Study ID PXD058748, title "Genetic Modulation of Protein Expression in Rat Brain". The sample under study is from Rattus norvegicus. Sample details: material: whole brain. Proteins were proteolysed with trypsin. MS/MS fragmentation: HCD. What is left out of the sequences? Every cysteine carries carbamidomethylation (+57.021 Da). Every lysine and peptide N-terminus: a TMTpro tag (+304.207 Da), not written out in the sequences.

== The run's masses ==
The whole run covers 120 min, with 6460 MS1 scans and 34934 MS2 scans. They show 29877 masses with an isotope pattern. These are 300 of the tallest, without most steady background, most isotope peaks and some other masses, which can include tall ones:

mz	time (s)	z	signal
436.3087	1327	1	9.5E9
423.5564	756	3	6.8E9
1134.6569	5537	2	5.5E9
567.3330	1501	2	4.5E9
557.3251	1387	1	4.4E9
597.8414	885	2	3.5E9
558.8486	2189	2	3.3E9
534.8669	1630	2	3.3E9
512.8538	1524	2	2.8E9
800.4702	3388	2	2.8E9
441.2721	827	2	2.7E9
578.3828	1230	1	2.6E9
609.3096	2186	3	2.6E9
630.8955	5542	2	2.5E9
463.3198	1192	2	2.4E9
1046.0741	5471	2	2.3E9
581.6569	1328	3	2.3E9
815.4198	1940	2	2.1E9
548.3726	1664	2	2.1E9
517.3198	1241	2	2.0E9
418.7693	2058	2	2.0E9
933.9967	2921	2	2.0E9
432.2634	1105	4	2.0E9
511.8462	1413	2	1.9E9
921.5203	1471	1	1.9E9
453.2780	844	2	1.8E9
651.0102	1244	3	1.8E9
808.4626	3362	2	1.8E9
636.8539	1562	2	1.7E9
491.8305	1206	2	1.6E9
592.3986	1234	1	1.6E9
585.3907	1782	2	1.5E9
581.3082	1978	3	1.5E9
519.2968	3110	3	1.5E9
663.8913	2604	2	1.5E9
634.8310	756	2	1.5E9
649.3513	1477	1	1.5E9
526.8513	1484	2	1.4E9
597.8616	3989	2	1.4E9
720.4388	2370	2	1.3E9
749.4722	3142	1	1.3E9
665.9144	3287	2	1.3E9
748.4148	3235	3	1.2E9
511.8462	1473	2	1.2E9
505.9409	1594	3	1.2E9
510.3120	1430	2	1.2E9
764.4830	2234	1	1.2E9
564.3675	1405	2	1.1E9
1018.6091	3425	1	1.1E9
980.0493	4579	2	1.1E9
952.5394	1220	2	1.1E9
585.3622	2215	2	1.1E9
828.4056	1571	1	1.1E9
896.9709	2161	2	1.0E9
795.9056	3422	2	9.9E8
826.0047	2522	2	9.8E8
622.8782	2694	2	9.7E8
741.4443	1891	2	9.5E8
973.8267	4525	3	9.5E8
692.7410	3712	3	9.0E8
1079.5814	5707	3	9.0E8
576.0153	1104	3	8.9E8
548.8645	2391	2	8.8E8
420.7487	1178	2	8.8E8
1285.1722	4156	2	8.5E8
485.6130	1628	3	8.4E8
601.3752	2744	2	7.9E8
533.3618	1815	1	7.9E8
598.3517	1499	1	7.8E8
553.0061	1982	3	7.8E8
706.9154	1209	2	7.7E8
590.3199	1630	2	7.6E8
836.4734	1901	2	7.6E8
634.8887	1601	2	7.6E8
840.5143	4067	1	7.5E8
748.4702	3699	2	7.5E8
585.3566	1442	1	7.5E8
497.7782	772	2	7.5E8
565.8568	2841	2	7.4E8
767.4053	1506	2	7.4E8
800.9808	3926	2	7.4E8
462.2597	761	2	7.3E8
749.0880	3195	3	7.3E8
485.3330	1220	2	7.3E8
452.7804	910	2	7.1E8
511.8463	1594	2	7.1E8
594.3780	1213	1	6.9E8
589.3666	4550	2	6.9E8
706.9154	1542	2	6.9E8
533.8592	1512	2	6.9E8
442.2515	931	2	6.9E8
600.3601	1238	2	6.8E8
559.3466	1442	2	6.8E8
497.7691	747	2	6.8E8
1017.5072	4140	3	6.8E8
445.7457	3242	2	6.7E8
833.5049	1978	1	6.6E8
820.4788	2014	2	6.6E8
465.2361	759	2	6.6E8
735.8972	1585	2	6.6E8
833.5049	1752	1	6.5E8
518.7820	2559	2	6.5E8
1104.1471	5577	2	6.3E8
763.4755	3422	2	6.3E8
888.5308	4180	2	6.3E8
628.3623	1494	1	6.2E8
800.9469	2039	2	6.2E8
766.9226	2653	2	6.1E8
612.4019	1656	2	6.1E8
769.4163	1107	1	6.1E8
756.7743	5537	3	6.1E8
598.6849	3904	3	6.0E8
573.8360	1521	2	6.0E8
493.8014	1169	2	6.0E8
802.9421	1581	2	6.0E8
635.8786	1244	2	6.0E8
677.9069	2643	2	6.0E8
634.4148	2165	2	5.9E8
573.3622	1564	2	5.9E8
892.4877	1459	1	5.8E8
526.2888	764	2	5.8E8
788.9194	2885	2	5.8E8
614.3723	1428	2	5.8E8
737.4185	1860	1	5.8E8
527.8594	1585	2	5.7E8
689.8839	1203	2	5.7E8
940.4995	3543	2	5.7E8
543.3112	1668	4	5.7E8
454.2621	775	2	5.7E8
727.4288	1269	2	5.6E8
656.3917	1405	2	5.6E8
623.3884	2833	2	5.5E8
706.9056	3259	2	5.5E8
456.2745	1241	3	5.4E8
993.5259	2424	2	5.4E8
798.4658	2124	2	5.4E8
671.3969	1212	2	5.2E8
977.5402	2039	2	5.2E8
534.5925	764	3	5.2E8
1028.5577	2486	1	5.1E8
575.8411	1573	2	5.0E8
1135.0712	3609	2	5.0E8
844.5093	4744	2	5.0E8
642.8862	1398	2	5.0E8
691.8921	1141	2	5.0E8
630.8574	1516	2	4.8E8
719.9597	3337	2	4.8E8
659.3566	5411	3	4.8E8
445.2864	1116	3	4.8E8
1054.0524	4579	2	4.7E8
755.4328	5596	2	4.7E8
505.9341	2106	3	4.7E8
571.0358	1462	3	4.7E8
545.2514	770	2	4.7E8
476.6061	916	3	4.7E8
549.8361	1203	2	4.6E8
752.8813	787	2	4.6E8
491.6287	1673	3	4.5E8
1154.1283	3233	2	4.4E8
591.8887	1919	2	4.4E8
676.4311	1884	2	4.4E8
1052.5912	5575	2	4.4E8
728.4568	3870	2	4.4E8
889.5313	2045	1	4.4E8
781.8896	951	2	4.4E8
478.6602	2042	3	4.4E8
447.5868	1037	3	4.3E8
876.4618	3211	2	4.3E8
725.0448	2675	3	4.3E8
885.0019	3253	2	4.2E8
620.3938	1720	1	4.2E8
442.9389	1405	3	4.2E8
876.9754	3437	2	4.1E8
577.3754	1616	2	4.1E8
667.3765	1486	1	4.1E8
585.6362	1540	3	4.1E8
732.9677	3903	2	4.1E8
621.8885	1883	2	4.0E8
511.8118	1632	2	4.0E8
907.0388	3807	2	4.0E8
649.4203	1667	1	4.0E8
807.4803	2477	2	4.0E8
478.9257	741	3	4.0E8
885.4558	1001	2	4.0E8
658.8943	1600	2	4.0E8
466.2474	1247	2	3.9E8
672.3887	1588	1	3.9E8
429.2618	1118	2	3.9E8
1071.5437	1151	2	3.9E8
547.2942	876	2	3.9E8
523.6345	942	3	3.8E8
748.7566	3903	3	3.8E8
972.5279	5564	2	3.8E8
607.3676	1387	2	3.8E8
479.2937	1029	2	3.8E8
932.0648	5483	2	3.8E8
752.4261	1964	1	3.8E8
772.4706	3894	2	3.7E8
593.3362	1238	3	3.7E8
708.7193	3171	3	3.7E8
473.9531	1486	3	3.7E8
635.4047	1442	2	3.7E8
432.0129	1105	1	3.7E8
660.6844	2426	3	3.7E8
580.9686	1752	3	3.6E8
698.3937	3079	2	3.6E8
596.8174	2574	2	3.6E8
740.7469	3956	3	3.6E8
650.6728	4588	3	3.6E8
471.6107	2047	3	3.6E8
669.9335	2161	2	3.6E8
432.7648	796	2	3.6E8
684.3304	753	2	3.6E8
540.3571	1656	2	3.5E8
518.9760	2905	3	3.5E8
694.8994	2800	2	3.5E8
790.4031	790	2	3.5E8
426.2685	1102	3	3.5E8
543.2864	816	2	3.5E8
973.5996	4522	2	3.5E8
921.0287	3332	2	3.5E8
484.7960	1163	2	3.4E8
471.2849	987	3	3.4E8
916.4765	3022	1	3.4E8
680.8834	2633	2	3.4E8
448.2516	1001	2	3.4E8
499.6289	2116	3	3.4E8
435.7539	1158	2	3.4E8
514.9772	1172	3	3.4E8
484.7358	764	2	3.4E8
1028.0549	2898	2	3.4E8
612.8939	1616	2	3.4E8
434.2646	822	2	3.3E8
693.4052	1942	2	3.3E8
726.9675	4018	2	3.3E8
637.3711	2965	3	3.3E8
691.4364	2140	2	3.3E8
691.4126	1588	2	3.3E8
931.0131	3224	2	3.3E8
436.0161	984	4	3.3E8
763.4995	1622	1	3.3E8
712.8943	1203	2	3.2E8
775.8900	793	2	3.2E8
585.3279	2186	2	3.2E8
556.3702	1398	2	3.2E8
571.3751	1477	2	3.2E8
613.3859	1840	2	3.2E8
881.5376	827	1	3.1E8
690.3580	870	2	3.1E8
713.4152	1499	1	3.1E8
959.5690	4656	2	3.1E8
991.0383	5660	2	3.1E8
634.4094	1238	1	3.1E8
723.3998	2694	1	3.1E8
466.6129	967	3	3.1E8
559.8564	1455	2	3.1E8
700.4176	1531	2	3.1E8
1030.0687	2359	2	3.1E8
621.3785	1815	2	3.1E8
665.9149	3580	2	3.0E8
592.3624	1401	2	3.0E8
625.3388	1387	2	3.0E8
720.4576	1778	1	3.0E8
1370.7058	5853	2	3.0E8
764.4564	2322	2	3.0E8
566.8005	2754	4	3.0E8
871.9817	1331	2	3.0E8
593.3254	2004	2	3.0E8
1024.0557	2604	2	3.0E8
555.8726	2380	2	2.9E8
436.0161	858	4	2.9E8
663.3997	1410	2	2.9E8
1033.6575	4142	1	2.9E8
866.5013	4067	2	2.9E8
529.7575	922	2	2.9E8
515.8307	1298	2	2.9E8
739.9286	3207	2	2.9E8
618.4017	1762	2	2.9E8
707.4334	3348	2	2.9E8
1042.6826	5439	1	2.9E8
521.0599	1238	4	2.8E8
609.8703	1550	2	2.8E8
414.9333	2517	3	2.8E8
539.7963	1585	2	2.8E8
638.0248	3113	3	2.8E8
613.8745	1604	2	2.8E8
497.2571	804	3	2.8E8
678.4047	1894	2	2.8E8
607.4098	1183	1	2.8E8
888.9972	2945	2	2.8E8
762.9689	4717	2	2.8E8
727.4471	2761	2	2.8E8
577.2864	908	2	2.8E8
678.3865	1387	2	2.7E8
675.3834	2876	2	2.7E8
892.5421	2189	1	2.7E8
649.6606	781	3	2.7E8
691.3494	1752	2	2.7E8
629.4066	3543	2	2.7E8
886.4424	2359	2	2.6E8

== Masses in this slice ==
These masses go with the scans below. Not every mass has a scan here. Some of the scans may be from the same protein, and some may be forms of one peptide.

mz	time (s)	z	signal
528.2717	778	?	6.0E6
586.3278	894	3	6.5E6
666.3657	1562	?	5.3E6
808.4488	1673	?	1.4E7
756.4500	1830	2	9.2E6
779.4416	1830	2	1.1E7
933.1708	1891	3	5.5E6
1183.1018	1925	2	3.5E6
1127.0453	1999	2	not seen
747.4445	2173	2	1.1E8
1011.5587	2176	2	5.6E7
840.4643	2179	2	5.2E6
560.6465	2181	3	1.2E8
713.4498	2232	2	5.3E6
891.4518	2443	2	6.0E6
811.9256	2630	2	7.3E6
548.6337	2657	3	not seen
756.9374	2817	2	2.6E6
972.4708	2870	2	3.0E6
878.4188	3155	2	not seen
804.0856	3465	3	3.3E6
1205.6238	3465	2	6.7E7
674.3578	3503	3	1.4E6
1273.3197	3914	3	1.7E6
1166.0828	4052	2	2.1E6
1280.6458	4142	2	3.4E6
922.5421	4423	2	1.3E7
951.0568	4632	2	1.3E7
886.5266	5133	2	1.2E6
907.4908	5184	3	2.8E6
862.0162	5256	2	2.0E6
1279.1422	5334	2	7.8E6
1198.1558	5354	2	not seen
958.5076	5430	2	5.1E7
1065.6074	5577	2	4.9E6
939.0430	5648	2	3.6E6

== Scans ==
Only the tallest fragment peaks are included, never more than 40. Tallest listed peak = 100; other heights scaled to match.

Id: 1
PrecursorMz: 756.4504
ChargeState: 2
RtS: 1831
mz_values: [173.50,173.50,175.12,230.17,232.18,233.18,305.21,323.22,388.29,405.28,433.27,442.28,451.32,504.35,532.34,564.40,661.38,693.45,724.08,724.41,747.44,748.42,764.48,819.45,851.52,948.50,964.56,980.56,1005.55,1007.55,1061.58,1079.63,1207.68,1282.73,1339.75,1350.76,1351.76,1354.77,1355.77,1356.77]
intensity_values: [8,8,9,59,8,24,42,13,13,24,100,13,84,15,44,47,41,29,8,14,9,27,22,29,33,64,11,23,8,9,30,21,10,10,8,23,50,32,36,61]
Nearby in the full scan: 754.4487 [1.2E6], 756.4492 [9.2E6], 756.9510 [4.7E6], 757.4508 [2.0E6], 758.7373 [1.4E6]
Matched peaks: b1 (433.27), y1 (451.32), b6 (948.50), y2 (564.40), b2 (532.34), cleaved tag (305.21), b3 (661.38), y5 (851.52), b7 (1061.58), b5 (819.45), y3 (693.45), b4 (748.42), a1 (405.28), y6 (980.56), y4 (764.48), y7 (1079.63), a2 (504.35), precursor-H2O++ (747.44)
Suggested sequence: QVESAELK (0.99)
Protein: Mitotic arrest deficient 1 like 1 (Mad1l1, A0A8I6A596)

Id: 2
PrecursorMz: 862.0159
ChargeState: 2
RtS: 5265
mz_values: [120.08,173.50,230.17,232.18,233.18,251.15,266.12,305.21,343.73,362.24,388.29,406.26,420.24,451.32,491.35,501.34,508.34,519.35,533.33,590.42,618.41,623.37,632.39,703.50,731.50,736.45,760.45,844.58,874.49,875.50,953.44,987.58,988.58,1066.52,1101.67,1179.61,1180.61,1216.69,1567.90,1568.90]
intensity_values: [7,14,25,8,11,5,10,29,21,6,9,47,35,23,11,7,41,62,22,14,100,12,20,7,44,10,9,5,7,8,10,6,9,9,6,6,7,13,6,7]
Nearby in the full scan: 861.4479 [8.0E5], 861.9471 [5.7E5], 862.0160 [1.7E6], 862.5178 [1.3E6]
Matched peaks: y2 (508.34), b1 (420.24), cleaved tag (305.21), y1 (451.32), b2 (533.33), b3 (632.39), y3 (623.37), y4 (736.45), b4 (760.45), b5 isotope (875.50), b5 (874.49), b6 (987.58)
Suggested sequence: DLVQNLLDGK (0.99)
Protein: TATA-box binding protein associated factor 4 (Taf4, A0A0G2K849)

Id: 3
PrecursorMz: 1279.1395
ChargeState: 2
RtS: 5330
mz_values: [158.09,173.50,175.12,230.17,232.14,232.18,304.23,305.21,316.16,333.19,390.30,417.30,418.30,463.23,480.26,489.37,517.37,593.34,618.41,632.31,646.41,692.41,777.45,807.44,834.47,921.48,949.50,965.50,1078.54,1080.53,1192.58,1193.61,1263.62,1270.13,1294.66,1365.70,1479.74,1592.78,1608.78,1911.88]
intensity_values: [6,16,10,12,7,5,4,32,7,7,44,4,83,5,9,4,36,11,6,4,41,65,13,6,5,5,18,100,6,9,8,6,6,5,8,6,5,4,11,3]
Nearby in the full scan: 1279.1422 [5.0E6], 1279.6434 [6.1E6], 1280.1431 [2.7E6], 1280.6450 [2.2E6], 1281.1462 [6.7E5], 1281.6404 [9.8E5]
Matched peaks: y9 (965.50), b1 (418.30), y6 (692.41), a1 (390.30), b3 (646.41), b2 (517.37), cleaved tag (305.21), b6 (949.50), b4 (777.45), y5 (593.34), y15 (1608.78), y1 (175.12), y10 (1080.53), y4 (480.26), y12 (1294.66), b8 (1192.58), y2 (232.14), y3-NH3 (316.16), y3 (333.19), b7 (1078.54), a3 (618.41), b9 (1263.62), y7 (807.44), y13 (1365.70), y11 (1193.61), y1-NH3 (158.09), b5 (834.47), y14 (1479.74), y4-NH3 (463.23), precursor-H2O++ (1270.13), a2 (489.37), b12 (1592.78), y18 (1911.88)
Suggested sequence: IVEMGDENATLDGTDVLFTGR (0.99)
Protein: Putative hydrolase DDAH2 (Ddah2, Q6MG60)

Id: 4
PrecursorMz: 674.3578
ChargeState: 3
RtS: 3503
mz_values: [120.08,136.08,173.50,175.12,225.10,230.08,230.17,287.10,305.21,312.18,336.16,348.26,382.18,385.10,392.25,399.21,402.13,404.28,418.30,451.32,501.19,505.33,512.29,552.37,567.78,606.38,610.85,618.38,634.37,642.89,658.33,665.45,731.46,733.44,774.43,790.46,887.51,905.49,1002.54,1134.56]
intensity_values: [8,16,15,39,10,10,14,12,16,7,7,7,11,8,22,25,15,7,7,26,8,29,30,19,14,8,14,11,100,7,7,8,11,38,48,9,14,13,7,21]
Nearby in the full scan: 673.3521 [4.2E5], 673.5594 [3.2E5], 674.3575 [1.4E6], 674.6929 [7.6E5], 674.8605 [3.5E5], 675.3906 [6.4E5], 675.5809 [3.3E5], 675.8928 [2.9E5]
Matched peaks: b3 (634.37), y6 (774.43), y1 (175.12), b4 (733.44), y4 (512.29), b2 (505.33), y3 (399.21), b1 (392.25), b8 (1134.56), cleaved tag (305.21), imm. Y (136.08), internal GDND (402.13), y7 (887.51), b6 (905.49), internal GDN (287.10), y3-NH3 (382.18), internal DN (230.08), internal SH (225.10), b5 (790.46), a3 (606.38), y8 (1002.54), y2 (312.18), y5-NH3 (658.33)
Suggested sequence: SLEVGDNDLVYISHR (0.99)
Protein: Leucine rich repeat neuronal 6A, isoform CRA_a (Lingo1, A6J4R0)

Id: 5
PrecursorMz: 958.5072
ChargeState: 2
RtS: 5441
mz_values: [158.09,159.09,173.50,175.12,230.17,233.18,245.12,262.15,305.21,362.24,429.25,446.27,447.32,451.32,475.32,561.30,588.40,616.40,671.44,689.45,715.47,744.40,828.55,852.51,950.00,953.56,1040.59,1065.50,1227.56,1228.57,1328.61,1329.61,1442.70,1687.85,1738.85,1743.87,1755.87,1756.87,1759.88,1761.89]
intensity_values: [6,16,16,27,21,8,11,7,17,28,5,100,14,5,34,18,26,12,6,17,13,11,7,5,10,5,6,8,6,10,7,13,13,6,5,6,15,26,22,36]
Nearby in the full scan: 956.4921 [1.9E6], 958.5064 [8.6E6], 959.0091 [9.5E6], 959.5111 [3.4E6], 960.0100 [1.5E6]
Matched peaks: y4 (446.27), b2 (475.32), b1 (362.24), y1 (175.12), b3 (588.40), y5 (561.30), cleaved tag (305.21), b4 (689.45), imm. W (159.09), a2 (447.32), y2-NH3 (245.12), y2 (262.15), y11 (1328.61), y1-NH3 (158.09), y10 (1227.56), b7 (1040.59), b4-H2O (671.44), b5 (852.51), b6 (953.56), y4-NH3 (429.25)
Suggested sequence: GLLTYTSWEDALSR (0.99)
Protein: NADH-ubiquinone oxidoreductase 75 kDa subunit, mitochondrial (Ndufs1, Q66HF1)

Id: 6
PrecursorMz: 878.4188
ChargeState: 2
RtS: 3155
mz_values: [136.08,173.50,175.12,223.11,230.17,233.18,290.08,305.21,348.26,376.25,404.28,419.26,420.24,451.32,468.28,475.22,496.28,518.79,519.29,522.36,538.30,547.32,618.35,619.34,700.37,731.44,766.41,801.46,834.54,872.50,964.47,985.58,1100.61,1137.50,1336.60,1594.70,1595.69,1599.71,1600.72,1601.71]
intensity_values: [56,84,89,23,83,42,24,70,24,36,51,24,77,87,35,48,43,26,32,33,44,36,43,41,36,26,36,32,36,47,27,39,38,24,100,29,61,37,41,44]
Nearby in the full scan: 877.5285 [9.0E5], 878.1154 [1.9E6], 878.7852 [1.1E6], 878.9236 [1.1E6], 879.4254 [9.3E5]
Matched peaks: y10 (1336.60), y1 (175.12), b1 (420.24), cleaved tag (305.21), imm. Y (136.08), y4 (538.30), b3 (619.34), b4 (766.41), y8 (1137.50)
Suggested sequence: DAQFYCELSYR (0.99)
Protein: Cell surface glycoprotein MUC18 (Mcam, Q9EPF2)

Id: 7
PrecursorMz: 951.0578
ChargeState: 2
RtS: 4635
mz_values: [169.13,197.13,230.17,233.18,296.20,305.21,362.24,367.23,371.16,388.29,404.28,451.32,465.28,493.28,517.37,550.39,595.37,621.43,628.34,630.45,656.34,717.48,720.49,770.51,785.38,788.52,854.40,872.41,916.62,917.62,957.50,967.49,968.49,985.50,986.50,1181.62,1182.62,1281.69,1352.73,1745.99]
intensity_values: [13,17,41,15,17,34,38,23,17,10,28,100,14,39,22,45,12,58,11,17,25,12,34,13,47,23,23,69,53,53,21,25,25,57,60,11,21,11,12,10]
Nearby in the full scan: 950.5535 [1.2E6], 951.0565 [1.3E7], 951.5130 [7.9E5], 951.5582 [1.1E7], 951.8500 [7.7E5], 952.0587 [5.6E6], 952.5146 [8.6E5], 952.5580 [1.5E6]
Matched peaks: y1 (451.32), b5 (872.41), b6 isotope (986.50), y3 (621.43), b6 (985.50), y6 isotope (917.62), y6 (916.62), b4 (785.38), y2 (550.39), b2 (493.28), b1 (362.24), cleaved tag (305.21), y4 (720.49), b6-H2O isotope (968.49), b3 (656.34), b6-H2O (967.49), internal PVVA (367.23), b5-H2O (854.40), a6 (957.50), internal PVV (296.20), internal PV (197.13), a2 (465.28), internal PV-CO (169.13), a3 (628.34), b8 (1181.62)
Suggested sequence: GMYESLPVVAVK (0.99)
Protein: Alpha-1-inhibitor 3 (A1i3, P14046)

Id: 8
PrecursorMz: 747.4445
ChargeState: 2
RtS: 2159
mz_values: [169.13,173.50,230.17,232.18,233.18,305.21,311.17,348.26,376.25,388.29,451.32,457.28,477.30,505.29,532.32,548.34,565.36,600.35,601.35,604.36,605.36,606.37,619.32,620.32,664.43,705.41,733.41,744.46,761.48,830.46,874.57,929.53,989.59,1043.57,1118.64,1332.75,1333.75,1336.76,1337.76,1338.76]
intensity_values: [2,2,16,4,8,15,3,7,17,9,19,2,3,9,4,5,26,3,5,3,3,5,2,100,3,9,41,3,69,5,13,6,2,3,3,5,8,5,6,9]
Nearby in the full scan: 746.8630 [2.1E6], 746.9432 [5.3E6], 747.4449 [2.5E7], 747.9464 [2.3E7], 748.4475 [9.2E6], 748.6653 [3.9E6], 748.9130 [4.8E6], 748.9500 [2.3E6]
Matched peaks: b3 (620.32), y4 (761.48), b4 (733.41), y2 (565.36), y1 (451.32), b1 (376.25), cleaved tag (305.21), y5 (874.57), a4 (705.41), b2 (505.29), a1 (348.26), b6 (929.53), b5 (830.46), y2-NH3 (548.34), y3 (664.43), b7 (1043.57), internal PVN (311.17), a2 (477.30), y4-NH3 (744.46), y7 (1118.64), y6 (989.59)
Suggested sequence: AEDIPVNK (0.99)
Protein: Solute carrier family 15 member 2 (Slc15a2, Q63424)

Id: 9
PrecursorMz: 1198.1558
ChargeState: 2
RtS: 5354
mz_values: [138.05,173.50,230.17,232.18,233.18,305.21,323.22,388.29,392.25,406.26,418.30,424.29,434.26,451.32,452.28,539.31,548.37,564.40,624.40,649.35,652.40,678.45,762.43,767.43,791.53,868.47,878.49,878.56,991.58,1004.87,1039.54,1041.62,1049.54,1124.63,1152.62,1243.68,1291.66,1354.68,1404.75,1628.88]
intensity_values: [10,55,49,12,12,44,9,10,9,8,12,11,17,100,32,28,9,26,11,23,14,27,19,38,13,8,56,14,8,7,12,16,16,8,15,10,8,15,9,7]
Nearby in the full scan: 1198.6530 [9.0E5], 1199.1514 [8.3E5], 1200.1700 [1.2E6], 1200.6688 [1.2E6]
Matched peaks: y1 (451.32), cleaved tag (305.21), b4 (767.43), b1 (452.28), b2 (539.31), y3 (678.45), y2 (564.40), y6 (1041.62), b10 (1354.68), b8 (1152.62), b3 (652.40), y5 (878.56), y4 (791.53), b7 (1039.54), a1 (424.29), a3 (624.40), y8 (1243.68), b5 (868.47), a8 (1124.63), y12 (1628.88)
Suggested sequence: FSIDTNGISDYSLNIK (0.99)
Protein: Alpha-1-inhibitor 3 (A1i3, P14046)

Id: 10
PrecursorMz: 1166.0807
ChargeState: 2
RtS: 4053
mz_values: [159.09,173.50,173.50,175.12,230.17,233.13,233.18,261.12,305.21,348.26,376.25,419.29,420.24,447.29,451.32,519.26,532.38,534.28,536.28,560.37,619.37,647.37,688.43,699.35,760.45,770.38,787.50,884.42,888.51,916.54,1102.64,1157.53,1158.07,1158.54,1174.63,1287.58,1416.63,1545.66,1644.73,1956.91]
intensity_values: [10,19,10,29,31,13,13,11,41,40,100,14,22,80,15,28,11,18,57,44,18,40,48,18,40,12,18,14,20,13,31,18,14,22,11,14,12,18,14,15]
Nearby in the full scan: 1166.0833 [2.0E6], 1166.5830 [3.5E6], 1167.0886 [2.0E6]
Matched peaks: b1 (376.25), b2 (447.29), y4 (536.28), b4 (688.43), b3 (560.37), cleaved tag (305.21), a1 (348.26), y1 (175.12), y4-NH3 (519.26), y9 isotope (1158.54), y5 (699.35), y9 (1157.53), b5 (787.50), a2 (419.29), y7 (884.42), b6 (916.54), internal YP-CO (233.13), y6 (770.38), a3 (532.38), b8 (1174.63), internal YP (261.12), imm. W (159.09)
Suggested sequence: AALQVEEESWNAYPYTR (0.99)
Protein: Membrane-associated phosphatidylinositol transfer protein 1 (Pitpnm1, Q5U2N3)

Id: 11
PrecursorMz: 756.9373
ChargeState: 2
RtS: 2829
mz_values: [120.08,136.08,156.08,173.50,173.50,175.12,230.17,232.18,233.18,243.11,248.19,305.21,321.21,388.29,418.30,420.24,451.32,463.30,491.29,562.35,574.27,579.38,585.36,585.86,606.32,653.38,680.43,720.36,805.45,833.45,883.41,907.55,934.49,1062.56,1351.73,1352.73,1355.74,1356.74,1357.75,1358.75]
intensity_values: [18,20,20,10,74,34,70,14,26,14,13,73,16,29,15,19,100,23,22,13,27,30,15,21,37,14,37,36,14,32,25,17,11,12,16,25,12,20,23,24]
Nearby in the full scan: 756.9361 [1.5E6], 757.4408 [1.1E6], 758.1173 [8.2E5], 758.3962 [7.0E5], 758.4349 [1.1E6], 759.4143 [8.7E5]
Matched peaks: y1 (451.32), cleaved tag (305.21), b2 (606.32), y3 (680.43), b3 (720.36), b4 (833.45), y2 (579.38), a1 (463.30), b1 (491.29), y5 (907.55), a4 (805.45), y2-NH3 (562.35), b6 (1062.56), b5 (934.49)
Suggested sequence: WDNLTQK (0.99)
Protein: Dystrophin (Dmd, P11530)

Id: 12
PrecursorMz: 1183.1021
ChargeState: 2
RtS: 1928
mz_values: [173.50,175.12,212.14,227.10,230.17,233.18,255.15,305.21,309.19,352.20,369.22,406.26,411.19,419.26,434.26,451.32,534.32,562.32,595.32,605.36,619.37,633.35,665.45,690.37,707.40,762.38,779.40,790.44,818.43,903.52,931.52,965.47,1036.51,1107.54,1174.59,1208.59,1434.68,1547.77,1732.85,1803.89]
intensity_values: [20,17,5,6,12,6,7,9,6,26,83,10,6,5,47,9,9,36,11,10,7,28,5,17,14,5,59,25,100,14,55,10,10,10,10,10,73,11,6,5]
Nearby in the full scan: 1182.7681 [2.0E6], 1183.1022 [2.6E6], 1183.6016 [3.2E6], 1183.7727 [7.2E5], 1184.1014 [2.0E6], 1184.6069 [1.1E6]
Matched peaks: b5 (818.43), y3 (369.22), y14 (1434.68), y7 (779.40), b6 (931.52), b1 (434.26), b2 (562.32), b3 (633.35), y3-NH3 (352.20), a5 (790.44), y1 (175.12), b4 (690.37), a6 (903.52), y5 (595.32), y15 (1547.77), a1 (406.26), a3 (605.36), y11 (1107.54), y12 (1208.59), precursor-NH3++ (1174.59), y9 (965.47), y10 (1036.51), cleaved tag (305.21), a2 (534.32), y2-NH3 (255.15), y17 (1732.85), internal EPSP (411.19), internal PE (227.10), y18 (1803.89), y7-NH3 (762.38)
Suggested sequence: EQAGQIPETAAGEPSPEPPR (0.99)
Protein: Eukaryotic translation initiation factor 4 gamma, 3 (Eif4g3, A0A8I6A378)

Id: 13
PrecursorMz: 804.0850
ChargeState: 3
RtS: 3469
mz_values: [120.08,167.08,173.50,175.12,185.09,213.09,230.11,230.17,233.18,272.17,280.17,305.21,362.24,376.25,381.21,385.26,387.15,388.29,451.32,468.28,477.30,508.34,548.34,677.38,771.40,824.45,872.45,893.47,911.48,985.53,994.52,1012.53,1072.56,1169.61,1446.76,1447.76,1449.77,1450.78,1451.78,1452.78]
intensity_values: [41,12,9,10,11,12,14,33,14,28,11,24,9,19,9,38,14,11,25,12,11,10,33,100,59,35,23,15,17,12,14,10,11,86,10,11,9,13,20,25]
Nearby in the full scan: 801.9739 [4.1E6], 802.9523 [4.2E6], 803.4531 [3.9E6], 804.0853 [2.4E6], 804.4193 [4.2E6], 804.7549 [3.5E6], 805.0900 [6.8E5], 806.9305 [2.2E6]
Matched peaks: b4 (677.38), y11 (1169.61), y7 (771.40), imm. F (120.08), y3 (385.26), b5 (824.45), b3 (548.34), y2 (272.17), cleaved tag (305.21), y8 (872.45), b1 (376.25), b6 (911.48), b6-H2O (893.47), internal TQ (230.11), internal PSSD (387.15), b7-H2O (994.52), y9 (985.53), internal PS-H2O (167.08), internal PS (185.09), y10 (1072.56), b2 (477.30), y1 (175.12), b7 (1012.53)
Suggested sequence: ATAEFSTQTPSLTPSSDIPR (0.99)
Protein: Protein bassoon (Bsn, O88778)

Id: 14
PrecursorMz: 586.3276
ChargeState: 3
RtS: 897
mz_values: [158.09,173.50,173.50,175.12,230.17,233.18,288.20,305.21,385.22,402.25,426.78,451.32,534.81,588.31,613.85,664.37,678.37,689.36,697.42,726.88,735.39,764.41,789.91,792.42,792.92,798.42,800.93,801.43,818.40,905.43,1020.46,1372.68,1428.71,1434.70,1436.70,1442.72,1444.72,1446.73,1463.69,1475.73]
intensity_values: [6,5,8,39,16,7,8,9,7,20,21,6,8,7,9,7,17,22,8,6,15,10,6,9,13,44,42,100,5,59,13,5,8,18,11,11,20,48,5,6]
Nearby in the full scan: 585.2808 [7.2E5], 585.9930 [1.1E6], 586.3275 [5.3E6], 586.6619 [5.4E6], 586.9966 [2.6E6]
Matched peaks: y8 (905.43), y1 (175.12), y6 (689.36), b2++ (426.78), y3 (402.25), b7++ (678.37), b8++ (735.39), y9 (1020.46), cleaved tag (305.21), b6++ (613.85), b4++ (534.81), y2 (288.20), y3-NH3 (385.22), y5 (588.31), y1-NH3 (158.09), y7 (818.40)
Suggested sequence: KDSETGENIR (0.99)
Protein: Stress-70 protein, mitochondrial (Hspa9, P48721)

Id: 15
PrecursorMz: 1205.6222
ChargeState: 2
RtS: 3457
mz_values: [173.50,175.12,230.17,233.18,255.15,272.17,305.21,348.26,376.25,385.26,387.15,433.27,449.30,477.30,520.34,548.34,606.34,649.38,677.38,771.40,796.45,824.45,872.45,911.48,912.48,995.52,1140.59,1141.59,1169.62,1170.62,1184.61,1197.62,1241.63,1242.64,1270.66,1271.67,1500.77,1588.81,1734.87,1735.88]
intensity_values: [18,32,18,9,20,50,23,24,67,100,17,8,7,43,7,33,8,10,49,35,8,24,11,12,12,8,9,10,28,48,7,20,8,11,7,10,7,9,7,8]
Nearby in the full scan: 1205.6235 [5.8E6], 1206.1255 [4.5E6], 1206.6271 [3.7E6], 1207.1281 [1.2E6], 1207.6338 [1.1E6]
Same neutral mass as scan 13, at another charge and at about the same time. Recurring here: that scan's b5, b6, y1, y2, y3, y7, y8 and y11.
Matched peaks: y3 (385.26), b1 (376.25), y2 (272.17), b4 (677.38), b2 (477.30), y7 (771.40), b3 (548.34), y1 (175.12), y11 (1169.62), a1 (348.26), b5 (824.45), cleaved tag (305.21), y2-NH3 (255.15), internal PSSD (387.15), b6 isotope (912.48), b6 (911.48), b9 isotope (1242.64), y8 (872.45), y12 isotope (1271.67), b8 isotope (1141.59), a4 (649.38), b8 (1140.59), b9 (1241.63), a5 (796.45), a3 (520.34), y12 (1270.66), a2 (449.30)
Suggested sequence: ATAEFSTQTPSLTPSSDIPR (0.99)
Protein: Protein bassoon (Bsn, O88778)

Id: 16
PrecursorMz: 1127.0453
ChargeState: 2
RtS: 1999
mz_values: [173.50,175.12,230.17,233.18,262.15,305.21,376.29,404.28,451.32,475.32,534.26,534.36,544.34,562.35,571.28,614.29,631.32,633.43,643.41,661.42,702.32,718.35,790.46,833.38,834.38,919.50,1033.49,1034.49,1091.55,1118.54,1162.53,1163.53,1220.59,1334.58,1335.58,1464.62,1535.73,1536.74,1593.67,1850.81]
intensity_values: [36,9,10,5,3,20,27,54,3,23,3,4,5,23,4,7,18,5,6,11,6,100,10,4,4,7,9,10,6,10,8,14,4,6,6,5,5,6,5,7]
Matched peaks: y7 (718.35), b1 (404.28), a1 (376.29), b2 (475.32), b3 (562.35), cleaved tag (305.21), y6 (631.32), b4 (661.42), b5 (790.46), y10 isotope (1034.49), precursor-NH3++ (1118.54), y10 (1033.49), y1 (175.12), y11 (1162.53), b6 (919.50), y6-NH3 (614.29), b8 (1091.55), y13 isotope (1335.58), b4-H2O (643.41), b12 isotope (1536.74), y13 (1334.58), b3-H2O (544.34), b12 (1535.73), a4 (633.43), y8 isotope (834.38), y8 (833.38), b9 (1220.59), a3 (534.36), y5 (534.26), y2 (262.15)
Suggested sequence: VASVEEGDESLDSPGSQSR (0.99)
Protein: Phosphoinositide phospholipase C (Plch2, A0A8I6GE85)

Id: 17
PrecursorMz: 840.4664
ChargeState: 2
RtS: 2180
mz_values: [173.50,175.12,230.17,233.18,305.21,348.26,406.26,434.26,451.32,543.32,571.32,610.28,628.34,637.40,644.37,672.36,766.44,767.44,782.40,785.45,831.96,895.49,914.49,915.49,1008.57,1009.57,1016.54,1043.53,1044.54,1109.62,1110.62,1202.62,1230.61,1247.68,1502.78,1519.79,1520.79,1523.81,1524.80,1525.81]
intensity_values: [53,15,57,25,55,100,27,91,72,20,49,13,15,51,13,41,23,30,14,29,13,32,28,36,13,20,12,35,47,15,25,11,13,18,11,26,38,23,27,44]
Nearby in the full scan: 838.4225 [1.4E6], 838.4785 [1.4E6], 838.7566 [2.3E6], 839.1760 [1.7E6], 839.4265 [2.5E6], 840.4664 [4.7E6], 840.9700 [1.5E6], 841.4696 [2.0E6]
Matched peaks: b1 (434.26), y1 (451.32), cleaved tag (305.21), y2 (637.40), b2 (571.32), b3 (672.36), b6 (1043.53), y4 (895.49), b4-H2O (767.44), b4 (785.45), b5 (914.49), a1 (406.26), y3 (766.44), a2 (543.32), y6 (1109.62), y5 (1008.57), a3 (644.37)
Suggested sequence: EHTIEEWK (0.99)
Protein: Mitogen-activated protein kinase 10 (Mapk10, P49187) (or a close relative)

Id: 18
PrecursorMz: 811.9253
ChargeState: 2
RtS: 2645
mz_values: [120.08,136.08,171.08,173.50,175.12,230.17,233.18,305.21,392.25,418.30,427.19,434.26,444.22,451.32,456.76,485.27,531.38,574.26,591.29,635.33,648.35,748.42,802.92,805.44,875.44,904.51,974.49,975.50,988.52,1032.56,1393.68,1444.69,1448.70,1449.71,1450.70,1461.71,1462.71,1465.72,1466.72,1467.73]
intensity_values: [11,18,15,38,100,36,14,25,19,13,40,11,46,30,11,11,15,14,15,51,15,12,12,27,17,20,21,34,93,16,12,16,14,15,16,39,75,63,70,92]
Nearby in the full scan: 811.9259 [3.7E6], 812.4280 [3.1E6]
Matched peaks: y1 (175.12), y9 (988.52), b3 (635.33), y4 (444.22), y4-NH3 (427.19), b5 (805.44), cleaved tag (305.21), b6 (904.51), b1 (392.25), y8 (875.44), b7 (1032.56), y5 (591.29), y5-NH3 (574.26), b4 (748.42), precursor-H2O++ (802.92), imm. F (120.08)
Suggested sequence: SQDLGVQFPGDR (0.99)
Protein: Protein capicua homolog (Cic, A0A8I6APH0)

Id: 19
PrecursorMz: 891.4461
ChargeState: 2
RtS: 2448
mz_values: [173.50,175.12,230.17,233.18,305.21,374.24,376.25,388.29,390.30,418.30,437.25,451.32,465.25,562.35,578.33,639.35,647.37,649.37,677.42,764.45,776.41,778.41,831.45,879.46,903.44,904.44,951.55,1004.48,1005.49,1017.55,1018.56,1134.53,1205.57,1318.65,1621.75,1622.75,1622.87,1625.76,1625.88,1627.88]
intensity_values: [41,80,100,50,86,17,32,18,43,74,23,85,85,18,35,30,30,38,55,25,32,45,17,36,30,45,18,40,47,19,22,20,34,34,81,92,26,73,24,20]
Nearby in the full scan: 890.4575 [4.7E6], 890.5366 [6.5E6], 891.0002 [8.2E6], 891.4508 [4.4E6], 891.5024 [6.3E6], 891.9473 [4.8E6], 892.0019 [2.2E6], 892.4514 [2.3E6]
Matched peaks: cleaved tag (305.21), b1 (465.25), y1 (175.12), y9 isotope (1005.49), b4 (778.41), y9 (1004.48), b3 (649.37), b5 (879.46), b2 (578.33), y8 (903.44), a1 (437.25)
Suggested sequence: CLAETPLCGATER (0.99)
Protein: PDZ domain-containing protein 8 (Pdzd8, D3ZXY2)

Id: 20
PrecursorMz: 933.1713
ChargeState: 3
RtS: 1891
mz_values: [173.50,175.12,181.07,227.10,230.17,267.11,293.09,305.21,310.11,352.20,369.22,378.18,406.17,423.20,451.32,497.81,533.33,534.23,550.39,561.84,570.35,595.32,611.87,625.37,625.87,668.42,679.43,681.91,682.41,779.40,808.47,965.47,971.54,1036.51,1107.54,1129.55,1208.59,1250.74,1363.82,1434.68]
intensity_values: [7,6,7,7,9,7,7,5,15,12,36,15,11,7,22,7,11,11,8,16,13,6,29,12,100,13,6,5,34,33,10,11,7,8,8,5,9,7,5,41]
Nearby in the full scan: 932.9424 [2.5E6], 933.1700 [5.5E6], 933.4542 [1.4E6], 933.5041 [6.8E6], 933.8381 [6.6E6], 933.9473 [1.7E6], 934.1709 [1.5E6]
Against scan 12, the neutral mass is about 432.30 Da heavier. Recurring here: that scan's y3, y5, y7, y9, y10, y11, y12 and y14. Moved by the same mass: scan 12's b5 to 1250.74 (b6 here), b6 to 1363.82 (b7 here).
Matched peaks: b6++ (625.87), y14 (1434.68), y3 (369.22), b7++ (682.41), y7 (779.40), b5++ (561.84), y3-NH3 (352.20), y9 (965.47), b4++ (533.33), y12 (1208.59), y10 (1036.51), y11 (1107.54), b3++ (497.81), internal PE (227.10), b6 (1250.74), y1 (175.12), y5 (595.32), b7 (1363.82), cleaved tag (305.21)
Suggested sequence: KEQAGQIPETAAGEPSPEPPR (0.99)
Protein: Eukaryotic translation initiation factor 4 gamma, 3 (Eif4g3, A0A8I6A378)

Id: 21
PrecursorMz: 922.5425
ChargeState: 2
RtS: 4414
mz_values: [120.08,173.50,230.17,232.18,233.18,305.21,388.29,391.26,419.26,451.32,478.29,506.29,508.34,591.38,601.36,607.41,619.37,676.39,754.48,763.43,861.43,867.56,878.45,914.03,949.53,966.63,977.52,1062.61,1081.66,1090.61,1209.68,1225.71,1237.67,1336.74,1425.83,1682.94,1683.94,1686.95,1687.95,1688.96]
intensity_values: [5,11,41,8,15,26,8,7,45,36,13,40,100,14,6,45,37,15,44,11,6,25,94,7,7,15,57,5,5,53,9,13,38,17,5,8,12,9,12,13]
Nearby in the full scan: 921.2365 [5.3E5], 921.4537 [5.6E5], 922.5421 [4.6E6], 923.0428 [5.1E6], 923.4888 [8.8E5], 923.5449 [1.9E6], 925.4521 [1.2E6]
Matched peaks: y2 (508.34), b6 (878.45), b7 (977.52), b8 (1090.61), y3 (607.41), b1 (419.26), y4 (754.48), b2 (506.29), b9 (1237.67), b3 (619.37), y1 (451.32), cleaved tag (305.21), y5 (867.56), b10 (1336.74), b4 (676.39), y6 (966.63), a3 (591.38), y9 (1225.71), a2 (478.29), b5 (763.43), a9 (1209.68), precursor-NH3++ (914.03), a7 (949.53), a1 (391.26), b3-H2O (601.36), b6-NH3 (861.43), y11 (1425.83), a8 (1062.61), y7 (1081.66), imm. F (120.08)
Suggested sequence: NSLGSDVLFVGK (0.99)
Protein: 5'-3' exoribonuclease (Xrn2, A6K799)

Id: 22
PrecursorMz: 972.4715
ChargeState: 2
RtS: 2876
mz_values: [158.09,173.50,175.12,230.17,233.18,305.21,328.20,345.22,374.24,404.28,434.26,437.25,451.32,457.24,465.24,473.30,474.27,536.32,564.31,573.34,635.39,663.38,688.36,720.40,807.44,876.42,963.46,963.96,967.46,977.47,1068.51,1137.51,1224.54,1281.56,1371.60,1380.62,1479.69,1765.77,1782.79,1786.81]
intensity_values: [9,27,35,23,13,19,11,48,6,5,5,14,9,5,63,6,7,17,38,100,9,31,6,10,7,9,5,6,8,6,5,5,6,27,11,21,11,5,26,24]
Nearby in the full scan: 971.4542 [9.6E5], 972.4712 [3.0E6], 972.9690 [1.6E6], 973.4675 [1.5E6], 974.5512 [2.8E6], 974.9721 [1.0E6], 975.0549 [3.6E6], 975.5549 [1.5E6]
Matched peaks: y5 (573.34), b1 (465.24), y3 (345.22), b2 (564.31), y1 (175.12), b3 (663.38), y12 (1281.56), y13 (1380.62), cleaved tag (305.21), a2 (536.32), a1 (437.25), y14 (1479.69), y3-NH3 (328.20), b10 (1371.60), b4 (720.40), y8 (876.42), y1-NH3 (158.09), a3 (635.39), b6 (967.46), y4 (474.27), b5 (807.44), y11 (1224.54), precursor-NH3++ (963.96), y6 (688.36), y9 (977.47), y4-NH3 (457.24), b7 (1068.51), y10 (1137.51), precursor-H2O++ (963.46)
Suggested sequence: CVVGSCTGMDVEGLR (0.99)
Protein: Phosphoinositide phospholipase C (Plch2, A0A8I6GE85)

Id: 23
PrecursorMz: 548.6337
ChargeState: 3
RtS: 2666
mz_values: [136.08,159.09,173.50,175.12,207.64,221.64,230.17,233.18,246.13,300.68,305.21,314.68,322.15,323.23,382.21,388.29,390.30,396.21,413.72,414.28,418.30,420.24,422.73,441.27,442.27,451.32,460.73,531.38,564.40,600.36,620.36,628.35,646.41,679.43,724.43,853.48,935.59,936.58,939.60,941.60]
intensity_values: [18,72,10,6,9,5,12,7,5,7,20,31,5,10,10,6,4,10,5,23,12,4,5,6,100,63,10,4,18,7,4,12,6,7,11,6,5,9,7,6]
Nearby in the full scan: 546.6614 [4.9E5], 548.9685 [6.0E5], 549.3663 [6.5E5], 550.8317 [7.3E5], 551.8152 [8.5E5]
Matched peaks: b1 (442.27), imm. W (159.09), y1 (451.32), b2++ (314.68), a1 (414.28), cleaved tag (305.21), y2 (564.40), imm. Y (136.08), b2 (628.35), y3 (724.43), b4++ (460.73), b3++ (396.21), a2 (600.36), y4 (853.48), b1++ (221.64)
Suggested sequence: HWYECLK (0.99)
Protein: Rabphilin-3A (Rph3a, P47709)

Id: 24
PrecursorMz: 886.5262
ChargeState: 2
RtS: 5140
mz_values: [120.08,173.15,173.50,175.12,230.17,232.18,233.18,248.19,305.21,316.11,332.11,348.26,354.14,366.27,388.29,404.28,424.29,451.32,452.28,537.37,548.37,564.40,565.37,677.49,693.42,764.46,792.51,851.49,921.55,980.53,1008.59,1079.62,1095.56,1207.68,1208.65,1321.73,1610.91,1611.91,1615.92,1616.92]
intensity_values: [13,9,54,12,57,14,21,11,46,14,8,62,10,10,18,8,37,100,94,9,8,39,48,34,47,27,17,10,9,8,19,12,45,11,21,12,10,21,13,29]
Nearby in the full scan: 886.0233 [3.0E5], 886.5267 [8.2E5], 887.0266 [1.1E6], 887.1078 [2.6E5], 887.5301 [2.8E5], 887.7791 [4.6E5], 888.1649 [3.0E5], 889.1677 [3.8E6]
Matched peaks: y1 (451.32), b1 (452.28), b2 (565.37), b3 (693.42), cleaved tag (305.21), b7 (1095.56), y2 (564.40), a1 (424.29), y3 (677.49), b4 (764.46), b8 (1208.65), y6 (1008.59), y4 (792.51), imm. F (120.08), y7 (1079.62), b9 (1321.73), y8 (1207.68), b5 (851.49), a2 (537.37), y5 (921.55), internal SED (332.11), b6 (980.53)
Suggested sequence: FIQASEDLLK (0.99)
Protein: Nucleoside diphosphate kinase A (Nme1, Q05982)

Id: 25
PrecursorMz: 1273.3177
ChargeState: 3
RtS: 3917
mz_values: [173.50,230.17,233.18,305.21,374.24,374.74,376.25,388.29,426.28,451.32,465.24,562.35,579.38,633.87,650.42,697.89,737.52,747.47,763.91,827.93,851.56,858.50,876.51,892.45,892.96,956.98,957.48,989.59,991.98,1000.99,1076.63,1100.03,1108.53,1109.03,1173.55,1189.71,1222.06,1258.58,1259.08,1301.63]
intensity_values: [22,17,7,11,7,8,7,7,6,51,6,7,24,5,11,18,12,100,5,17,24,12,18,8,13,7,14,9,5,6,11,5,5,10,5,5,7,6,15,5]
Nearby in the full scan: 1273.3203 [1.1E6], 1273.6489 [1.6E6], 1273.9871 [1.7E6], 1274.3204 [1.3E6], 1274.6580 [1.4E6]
Matched peaks: y4 (747.47), y1 (451.32), y2 (579.38), b2 (851.56), b7++ (697.89), y5 (876.51), b9++ (827.93), b17++ isotope (1259.08), b11++ isotope (957.48), b10++ isotope (892.96), b1 (737.52), y5-H2O (858.50), y7 (1076.63), cleaved tag (305.21), y3 (650.42), b14++ isotope (1109.03), y6 (989.59), b10++ (892.45), b11++ (956.98), y2-NH3 (562.35), y4++ (374.24), b17++ (1258.58), b2++ (426.28), b12-NH3++ (991.98), b14++ (1108.53), y8 (1189.71), b14-NH3++ (1100.03)
Suggested sequence: KNPSTEEMEEESTDENGLLSLEPAQK (0.99)
Protein: Cell surface glycoprotein MUC18 (Mcam, Q9EPF2)

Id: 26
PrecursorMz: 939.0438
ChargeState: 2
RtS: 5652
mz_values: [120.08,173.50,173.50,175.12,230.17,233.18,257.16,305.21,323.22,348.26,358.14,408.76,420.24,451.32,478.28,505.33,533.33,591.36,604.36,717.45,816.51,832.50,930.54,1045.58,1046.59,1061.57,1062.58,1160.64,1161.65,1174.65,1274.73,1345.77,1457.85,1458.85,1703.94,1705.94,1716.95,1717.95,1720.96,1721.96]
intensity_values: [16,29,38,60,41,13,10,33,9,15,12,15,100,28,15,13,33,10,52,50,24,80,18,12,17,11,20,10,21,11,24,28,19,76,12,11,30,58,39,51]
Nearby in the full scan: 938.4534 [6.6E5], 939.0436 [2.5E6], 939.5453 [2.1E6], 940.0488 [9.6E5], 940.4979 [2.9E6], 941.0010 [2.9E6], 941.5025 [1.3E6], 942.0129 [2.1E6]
Matched peaks: b1 (420.24), y7 (832.50), y1 (175.12), b3 (604.36), b4 (717.45), b2 (533.33), cleaved tag (305.21), b5 (816.51), y13 (1457.85), imm. F (120.08), y4 (478.28), a2 (505.33), b7 (1045.58), internal NDQ (358.14), y9 (1061.57), y5 (591.36), y10 (1160.64), y2-NH3 (257.16)
Suggested sequence: DLALVNDQLLGFVR (0.99)
Protein: Sister chromatid cohesion protein PDS5 homolog A (Pds5a, A4L9P7)

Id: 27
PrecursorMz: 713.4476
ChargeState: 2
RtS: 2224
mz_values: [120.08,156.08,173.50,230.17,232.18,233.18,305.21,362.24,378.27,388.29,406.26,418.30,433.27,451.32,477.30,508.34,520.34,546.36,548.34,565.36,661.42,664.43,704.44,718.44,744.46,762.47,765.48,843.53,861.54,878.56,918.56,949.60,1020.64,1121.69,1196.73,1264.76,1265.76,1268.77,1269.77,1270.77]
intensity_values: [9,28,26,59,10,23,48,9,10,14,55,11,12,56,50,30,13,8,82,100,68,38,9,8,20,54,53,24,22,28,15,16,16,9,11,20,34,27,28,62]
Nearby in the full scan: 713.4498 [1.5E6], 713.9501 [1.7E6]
Matched peaks: y3 (565.36), b3 (548.34), b4 (661.42), y1 (451.32), b1 (406.26), b5 (762.47), y5 (765.48), b2 (477.30), cleaved tag (305.21), y4 (664.43), y2 (508.34), y6 (878.56), b6-H2O (843.53), b6 (861.54), b5-H2O (744.46), y8 (1020.64), y7 (949.60), b7 (918.56), a3 (520.34), a1 (378.27), precursor-H2O++ (704.44)
Suggested sequence: TAALTVGGK (0.99)
Protein: Large ribosomal subunit protein uL3m (Mrpl3_predicted, A6I2M5)

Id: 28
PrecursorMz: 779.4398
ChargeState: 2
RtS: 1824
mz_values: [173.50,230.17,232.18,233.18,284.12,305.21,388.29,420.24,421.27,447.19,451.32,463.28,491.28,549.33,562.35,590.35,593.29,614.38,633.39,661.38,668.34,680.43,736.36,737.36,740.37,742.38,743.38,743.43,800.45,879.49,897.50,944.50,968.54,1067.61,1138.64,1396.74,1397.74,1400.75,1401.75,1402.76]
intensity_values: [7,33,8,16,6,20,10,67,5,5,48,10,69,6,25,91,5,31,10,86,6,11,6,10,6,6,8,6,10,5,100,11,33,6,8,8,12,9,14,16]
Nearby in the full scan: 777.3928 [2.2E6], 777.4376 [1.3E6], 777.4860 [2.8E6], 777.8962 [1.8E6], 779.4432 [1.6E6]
Matched peaks: y5 (897.50), b3 (590.35), b4 (661.38), b2 (491.28), b1 (420.24), y1 (451.32), y6 (968.54), y2 (614.38), a3 (562.35), cleaved tag (305.21), b7 (944.50), a2 (463.28), a4 (633.39), y4 (800.45), y8 (1138.64), y3 (743.43), y7 (1067.61), internal PGE (284.12), y5-H2O (879.49), internal PGEY (447.19)
Suggested sequence: DAVAPGEYK (0.99)
Protein: Membrane-associated phosphatidylinositol transfer protein 1 (Pitpnm1, Q5U2N3)

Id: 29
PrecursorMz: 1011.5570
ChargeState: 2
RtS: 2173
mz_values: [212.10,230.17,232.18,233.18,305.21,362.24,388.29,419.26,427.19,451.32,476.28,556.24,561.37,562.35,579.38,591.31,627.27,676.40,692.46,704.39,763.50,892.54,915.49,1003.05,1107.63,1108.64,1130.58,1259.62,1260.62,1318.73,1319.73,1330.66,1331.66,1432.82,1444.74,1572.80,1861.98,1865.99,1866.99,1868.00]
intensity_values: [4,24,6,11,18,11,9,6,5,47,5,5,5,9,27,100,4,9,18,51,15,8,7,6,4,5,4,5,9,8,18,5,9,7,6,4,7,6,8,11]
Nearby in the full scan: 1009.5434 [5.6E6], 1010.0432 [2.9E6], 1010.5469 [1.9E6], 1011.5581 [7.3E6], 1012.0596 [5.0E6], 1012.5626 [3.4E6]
Matched peaks: b4 (591.31), b5 (704.39), y1 (451.32), y2 (579.38), cleaved tag (305.21), y3 (692.46), y4 (763.50), b1 (362.24), a5 (676.40), y2-NH3 (562.35), y9 (1318.73), y5 (892.54), b7 (915.49), b2 (419.26), precursor-NH3++ (1003.05), b10 (1259.62), internal PNSQ (427.19), internal PNSQE (556.24), b3 (476.28), b11 (1330.66), y7 isotope (1108.64), y2-H2O (561.37), b9 (1130.58), internal PN (212.10), internal PNSQEA (627.27), y7 (1107.63)
Suggested sequence: GGGDLPNSQEALQK (0.99)
Protein: Putative hydrolase DDAH2 (Ddah2, Q6MG60)

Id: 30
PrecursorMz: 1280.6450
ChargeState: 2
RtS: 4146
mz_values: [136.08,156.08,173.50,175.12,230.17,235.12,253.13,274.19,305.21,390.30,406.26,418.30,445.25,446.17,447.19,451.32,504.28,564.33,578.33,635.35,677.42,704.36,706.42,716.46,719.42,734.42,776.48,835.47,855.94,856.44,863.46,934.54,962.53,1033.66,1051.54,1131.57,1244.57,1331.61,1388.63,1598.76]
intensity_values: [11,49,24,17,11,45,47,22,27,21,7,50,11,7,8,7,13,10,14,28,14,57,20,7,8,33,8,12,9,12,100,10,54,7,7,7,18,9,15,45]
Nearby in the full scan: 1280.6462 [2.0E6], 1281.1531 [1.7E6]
Matched peaks: b5 (863.46), y6 (704.36), b6 (962.53), b1 (418.30), y16 (1598.76), b4 (734.42), b3 (635.35), cleaved tag (305.21), y2 (274.19), a1 (390.30), a4 (706.42), y12 (1244.57), y1 (175.12), y14 (1388.63), b2 (578.33), y4 (504.28), a5 (835.47), a6 (934.54), y13 (1331.61), internal CGVE (446.17)
Suggested sequence: LCGVEVPLGSPAAGEDAETEVR (0.99)
Protein: Sphingosine-1-phosphate phosphatase 1 (Sgpp1, F1LPB0)

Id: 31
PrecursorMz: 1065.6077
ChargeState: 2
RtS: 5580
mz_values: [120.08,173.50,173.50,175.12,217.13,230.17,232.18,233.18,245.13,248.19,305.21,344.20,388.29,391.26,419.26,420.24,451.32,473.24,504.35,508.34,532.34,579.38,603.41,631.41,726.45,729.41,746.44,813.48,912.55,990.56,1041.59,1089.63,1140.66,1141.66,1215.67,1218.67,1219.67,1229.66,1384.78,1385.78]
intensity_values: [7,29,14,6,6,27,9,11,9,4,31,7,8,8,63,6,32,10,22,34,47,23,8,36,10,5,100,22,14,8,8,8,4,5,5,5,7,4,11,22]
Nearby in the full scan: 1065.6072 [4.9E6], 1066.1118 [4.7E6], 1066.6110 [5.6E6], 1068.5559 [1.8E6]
Matched peaks: b4 (746.44), b1 (419.26), b2 (532.34), b3 (631.41), y2 (508.34), y1 (451.32), cleaved tag (305.21), y3 (579.38), a2 (504.35), y5 (813.48), y6 (912.55), y10 (1384.78), y4 (726.45), internal PFVE (473.24), internal PF (245.13), b6 (990.56), y7 (1041.59), a3 (603.41), a1 (391.26), b7 (1089.63), imm. F (120.08), b8 isotope (1219.67), internal PFV (344.20), internal PF-CO (217.13), b4-NH3 (729.41), y8 isotope (1141.66), b8 (1218.67), y8 (1140.66)
Suggested sequence: NLVDPFVEVSFAGK (0.99)
Protein: Dysferlin (Dysf, A0A0G2K7B6)

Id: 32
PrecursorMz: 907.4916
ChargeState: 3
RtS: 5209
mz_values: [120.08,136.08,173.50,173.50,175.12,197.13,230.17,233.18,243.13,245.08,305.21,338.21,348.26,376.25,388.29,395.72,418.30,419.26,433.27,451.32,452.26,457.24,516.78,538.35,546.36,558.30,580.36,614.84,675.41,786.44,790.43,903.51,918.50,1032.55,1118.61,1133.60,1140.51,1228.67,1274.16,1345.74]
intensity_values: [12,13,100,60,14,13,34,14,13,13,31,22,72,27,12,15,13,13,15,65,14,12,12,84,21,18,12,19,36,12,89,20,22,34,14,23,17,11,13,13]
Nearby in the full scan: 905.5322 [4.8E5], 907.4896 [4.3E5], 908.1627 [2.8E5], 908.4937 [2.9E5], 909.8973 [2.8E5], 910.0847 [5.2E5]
Matched peaks: b5 (790.43), y2 (538.35), a1 (348.26), y1 (451.32), b4 (675.41), b7 (1032.55), cleaved tag (305.21), b1 (376.25), b8 (1133.60), y5 (918.50), y3++ (338.21), b3 (546.36), b6 (903.51), b2 (433.27), y7 (1118.61), internal ED (245.08), internal IE (243.13), y9 (1345.74), y4-NH3 (786.44), b9-H2O (1228.67)
Suggested sequence: AGIEDIETLENLSLDQHSK (0.99)
Protein: PDZ domain-containing protein 8 (Pdzd8, D3ZXY2)

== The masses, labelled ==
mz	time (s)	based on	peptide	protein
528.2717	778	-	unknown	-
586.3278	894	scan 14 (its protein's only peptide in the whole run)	KDSETGENIR	Hspa9 (rests on one peptide)
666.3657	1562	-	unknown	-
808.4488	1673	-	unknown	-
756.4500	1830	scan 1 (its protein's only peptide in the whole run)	QVESAELK	Mad1l1 (rests on one peptide)
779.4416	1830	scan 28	DAVAPGEYK	Pitpnm1
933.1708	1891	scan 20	KEQAGQIPETAAGEPSPEPPR	Eif4g3
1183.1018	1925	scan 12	EQAGQIPETAAGEPSPEPPR	Eif4g3
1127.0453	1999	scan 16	VASVEEGDESLDSPGSQSR	Plch2
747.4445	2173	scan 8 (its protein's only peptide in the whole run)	AEDIPVNK	Slc15a2 (rests on one peptide)
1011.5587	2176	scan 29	GGGDLPNSQEALQK	Ddah2
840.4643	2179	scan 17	EHTIEEWK	Mapk10 (or a close relative)
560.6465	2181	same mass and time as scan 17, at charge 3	EHTIEEWK	Mapk10 (or a close relative)
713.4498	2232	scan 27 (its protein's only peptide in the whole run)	TAALTVGGK	Large ribosomal subunit protein uL3m (A6I2M5) (rests on one peptide)
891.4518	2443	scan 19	CLAETPLCGATER	Pdzd8
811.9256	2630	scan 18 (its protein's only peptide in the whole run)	SQDLGVQFPGDR	Cic (rests on one peptide)
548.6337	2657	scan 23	HWYECLK	Rph3a
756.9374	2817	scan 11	WDNLTQK	Dmd
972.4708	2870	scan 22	CVVGSCTGMDVEGLR	Plch2
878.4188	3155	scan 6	DAQFYCELSYR	Mcam
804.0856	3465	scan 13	ATAEFSTQTPSLTPSSDIPR	Bsn
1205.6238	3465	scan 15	ATAEFSTQTPSLTPSSDIPR	Bsn
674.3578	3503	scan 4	SLEVGDNDLVYISHR	Lingo1
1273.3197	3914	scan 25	KNPSTEEMEEESTDENGLLSLEPAQK	Mcam
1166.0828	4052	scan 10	AALQVEEESWNAYPYTR	Pitpnm1
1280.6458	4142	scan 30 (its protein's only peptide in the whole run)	LCGVEVPLGSPAAGEDAETEVR	Sgpp1 (rests on one peptide)
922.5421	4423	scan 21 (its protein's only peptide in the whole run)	NSLGSDVLFVGK	Xrn2 (rests on one peptide)
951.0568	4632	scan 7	GMYESLPVVAVK	A1i3
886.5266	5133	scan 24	FIQASEDLLK	Nme1
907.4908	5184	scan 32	AGIEDIETLENLSLDQHSK	Pdzd8
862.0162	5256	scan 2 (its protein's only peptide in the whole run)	DLVQNLLDGK	Taf4 (rests on one peptide)
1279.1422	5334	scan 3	IVEMGDENATLDGTDVLFTGR	Ddah2
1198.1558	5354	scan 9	FSIDTNGISDYSLNIK	A1i3
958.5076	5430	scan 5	GLLTYTSWEDALSR	Ndufs1
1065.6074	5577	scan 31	NLVDPFVEVSFAGK	Dysf
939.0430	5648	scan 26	DLALVNDQLLGFVR	Pds5a

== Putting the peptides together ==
- Scans 3 and 29: 2 peptides of Putative hydrolase DDAH2 (Ddah2, Q6MG60). These scans cover residues 114-134 and 238-251 of its 285 residues.
- Scans 6 and 25: 2 peptides of Cell surface glycoprotein MUC18 (Mcam, Q9EPF2). These scans cover residues 220-230 and 289-314 of its 648 residues.
- Scans 7 and 9: 2 peptides of Alpha-1-inhibitor 3 (A1i3, P14046). These scans cover residues 405-420 and 701-712 of its 1477 residues.
- Scans 10 and 28: 2 peptides of Membrane-associated phosphatidylinositol transfer protein 1 (Pitpnm1, Q5U2N3). These scans cover residues 80-96 and 146-154 of its 1242 residues.
- Scans 12 and 20: 2 peptides of Eukaryotic translation initiation factor 4 gamma, 3 (Eif4g3, A0A8I6A378). These scans cover residues 435-455 of its 1769 residues.
- Scans 16 and 22: 2 peptides of Phosphoinositide phospholipase C (Plch2, A0A8I6GE85). These scans cover residues 679-697 and 1110-1124 of its 1243 residues.
- Scans 19 and 32: 2 peptides of PDZ domain-containing protein 8 (Pdzd8, D3ZXY2). These scans cover residues 882-894 and 1094-1112 of its 1152 residues.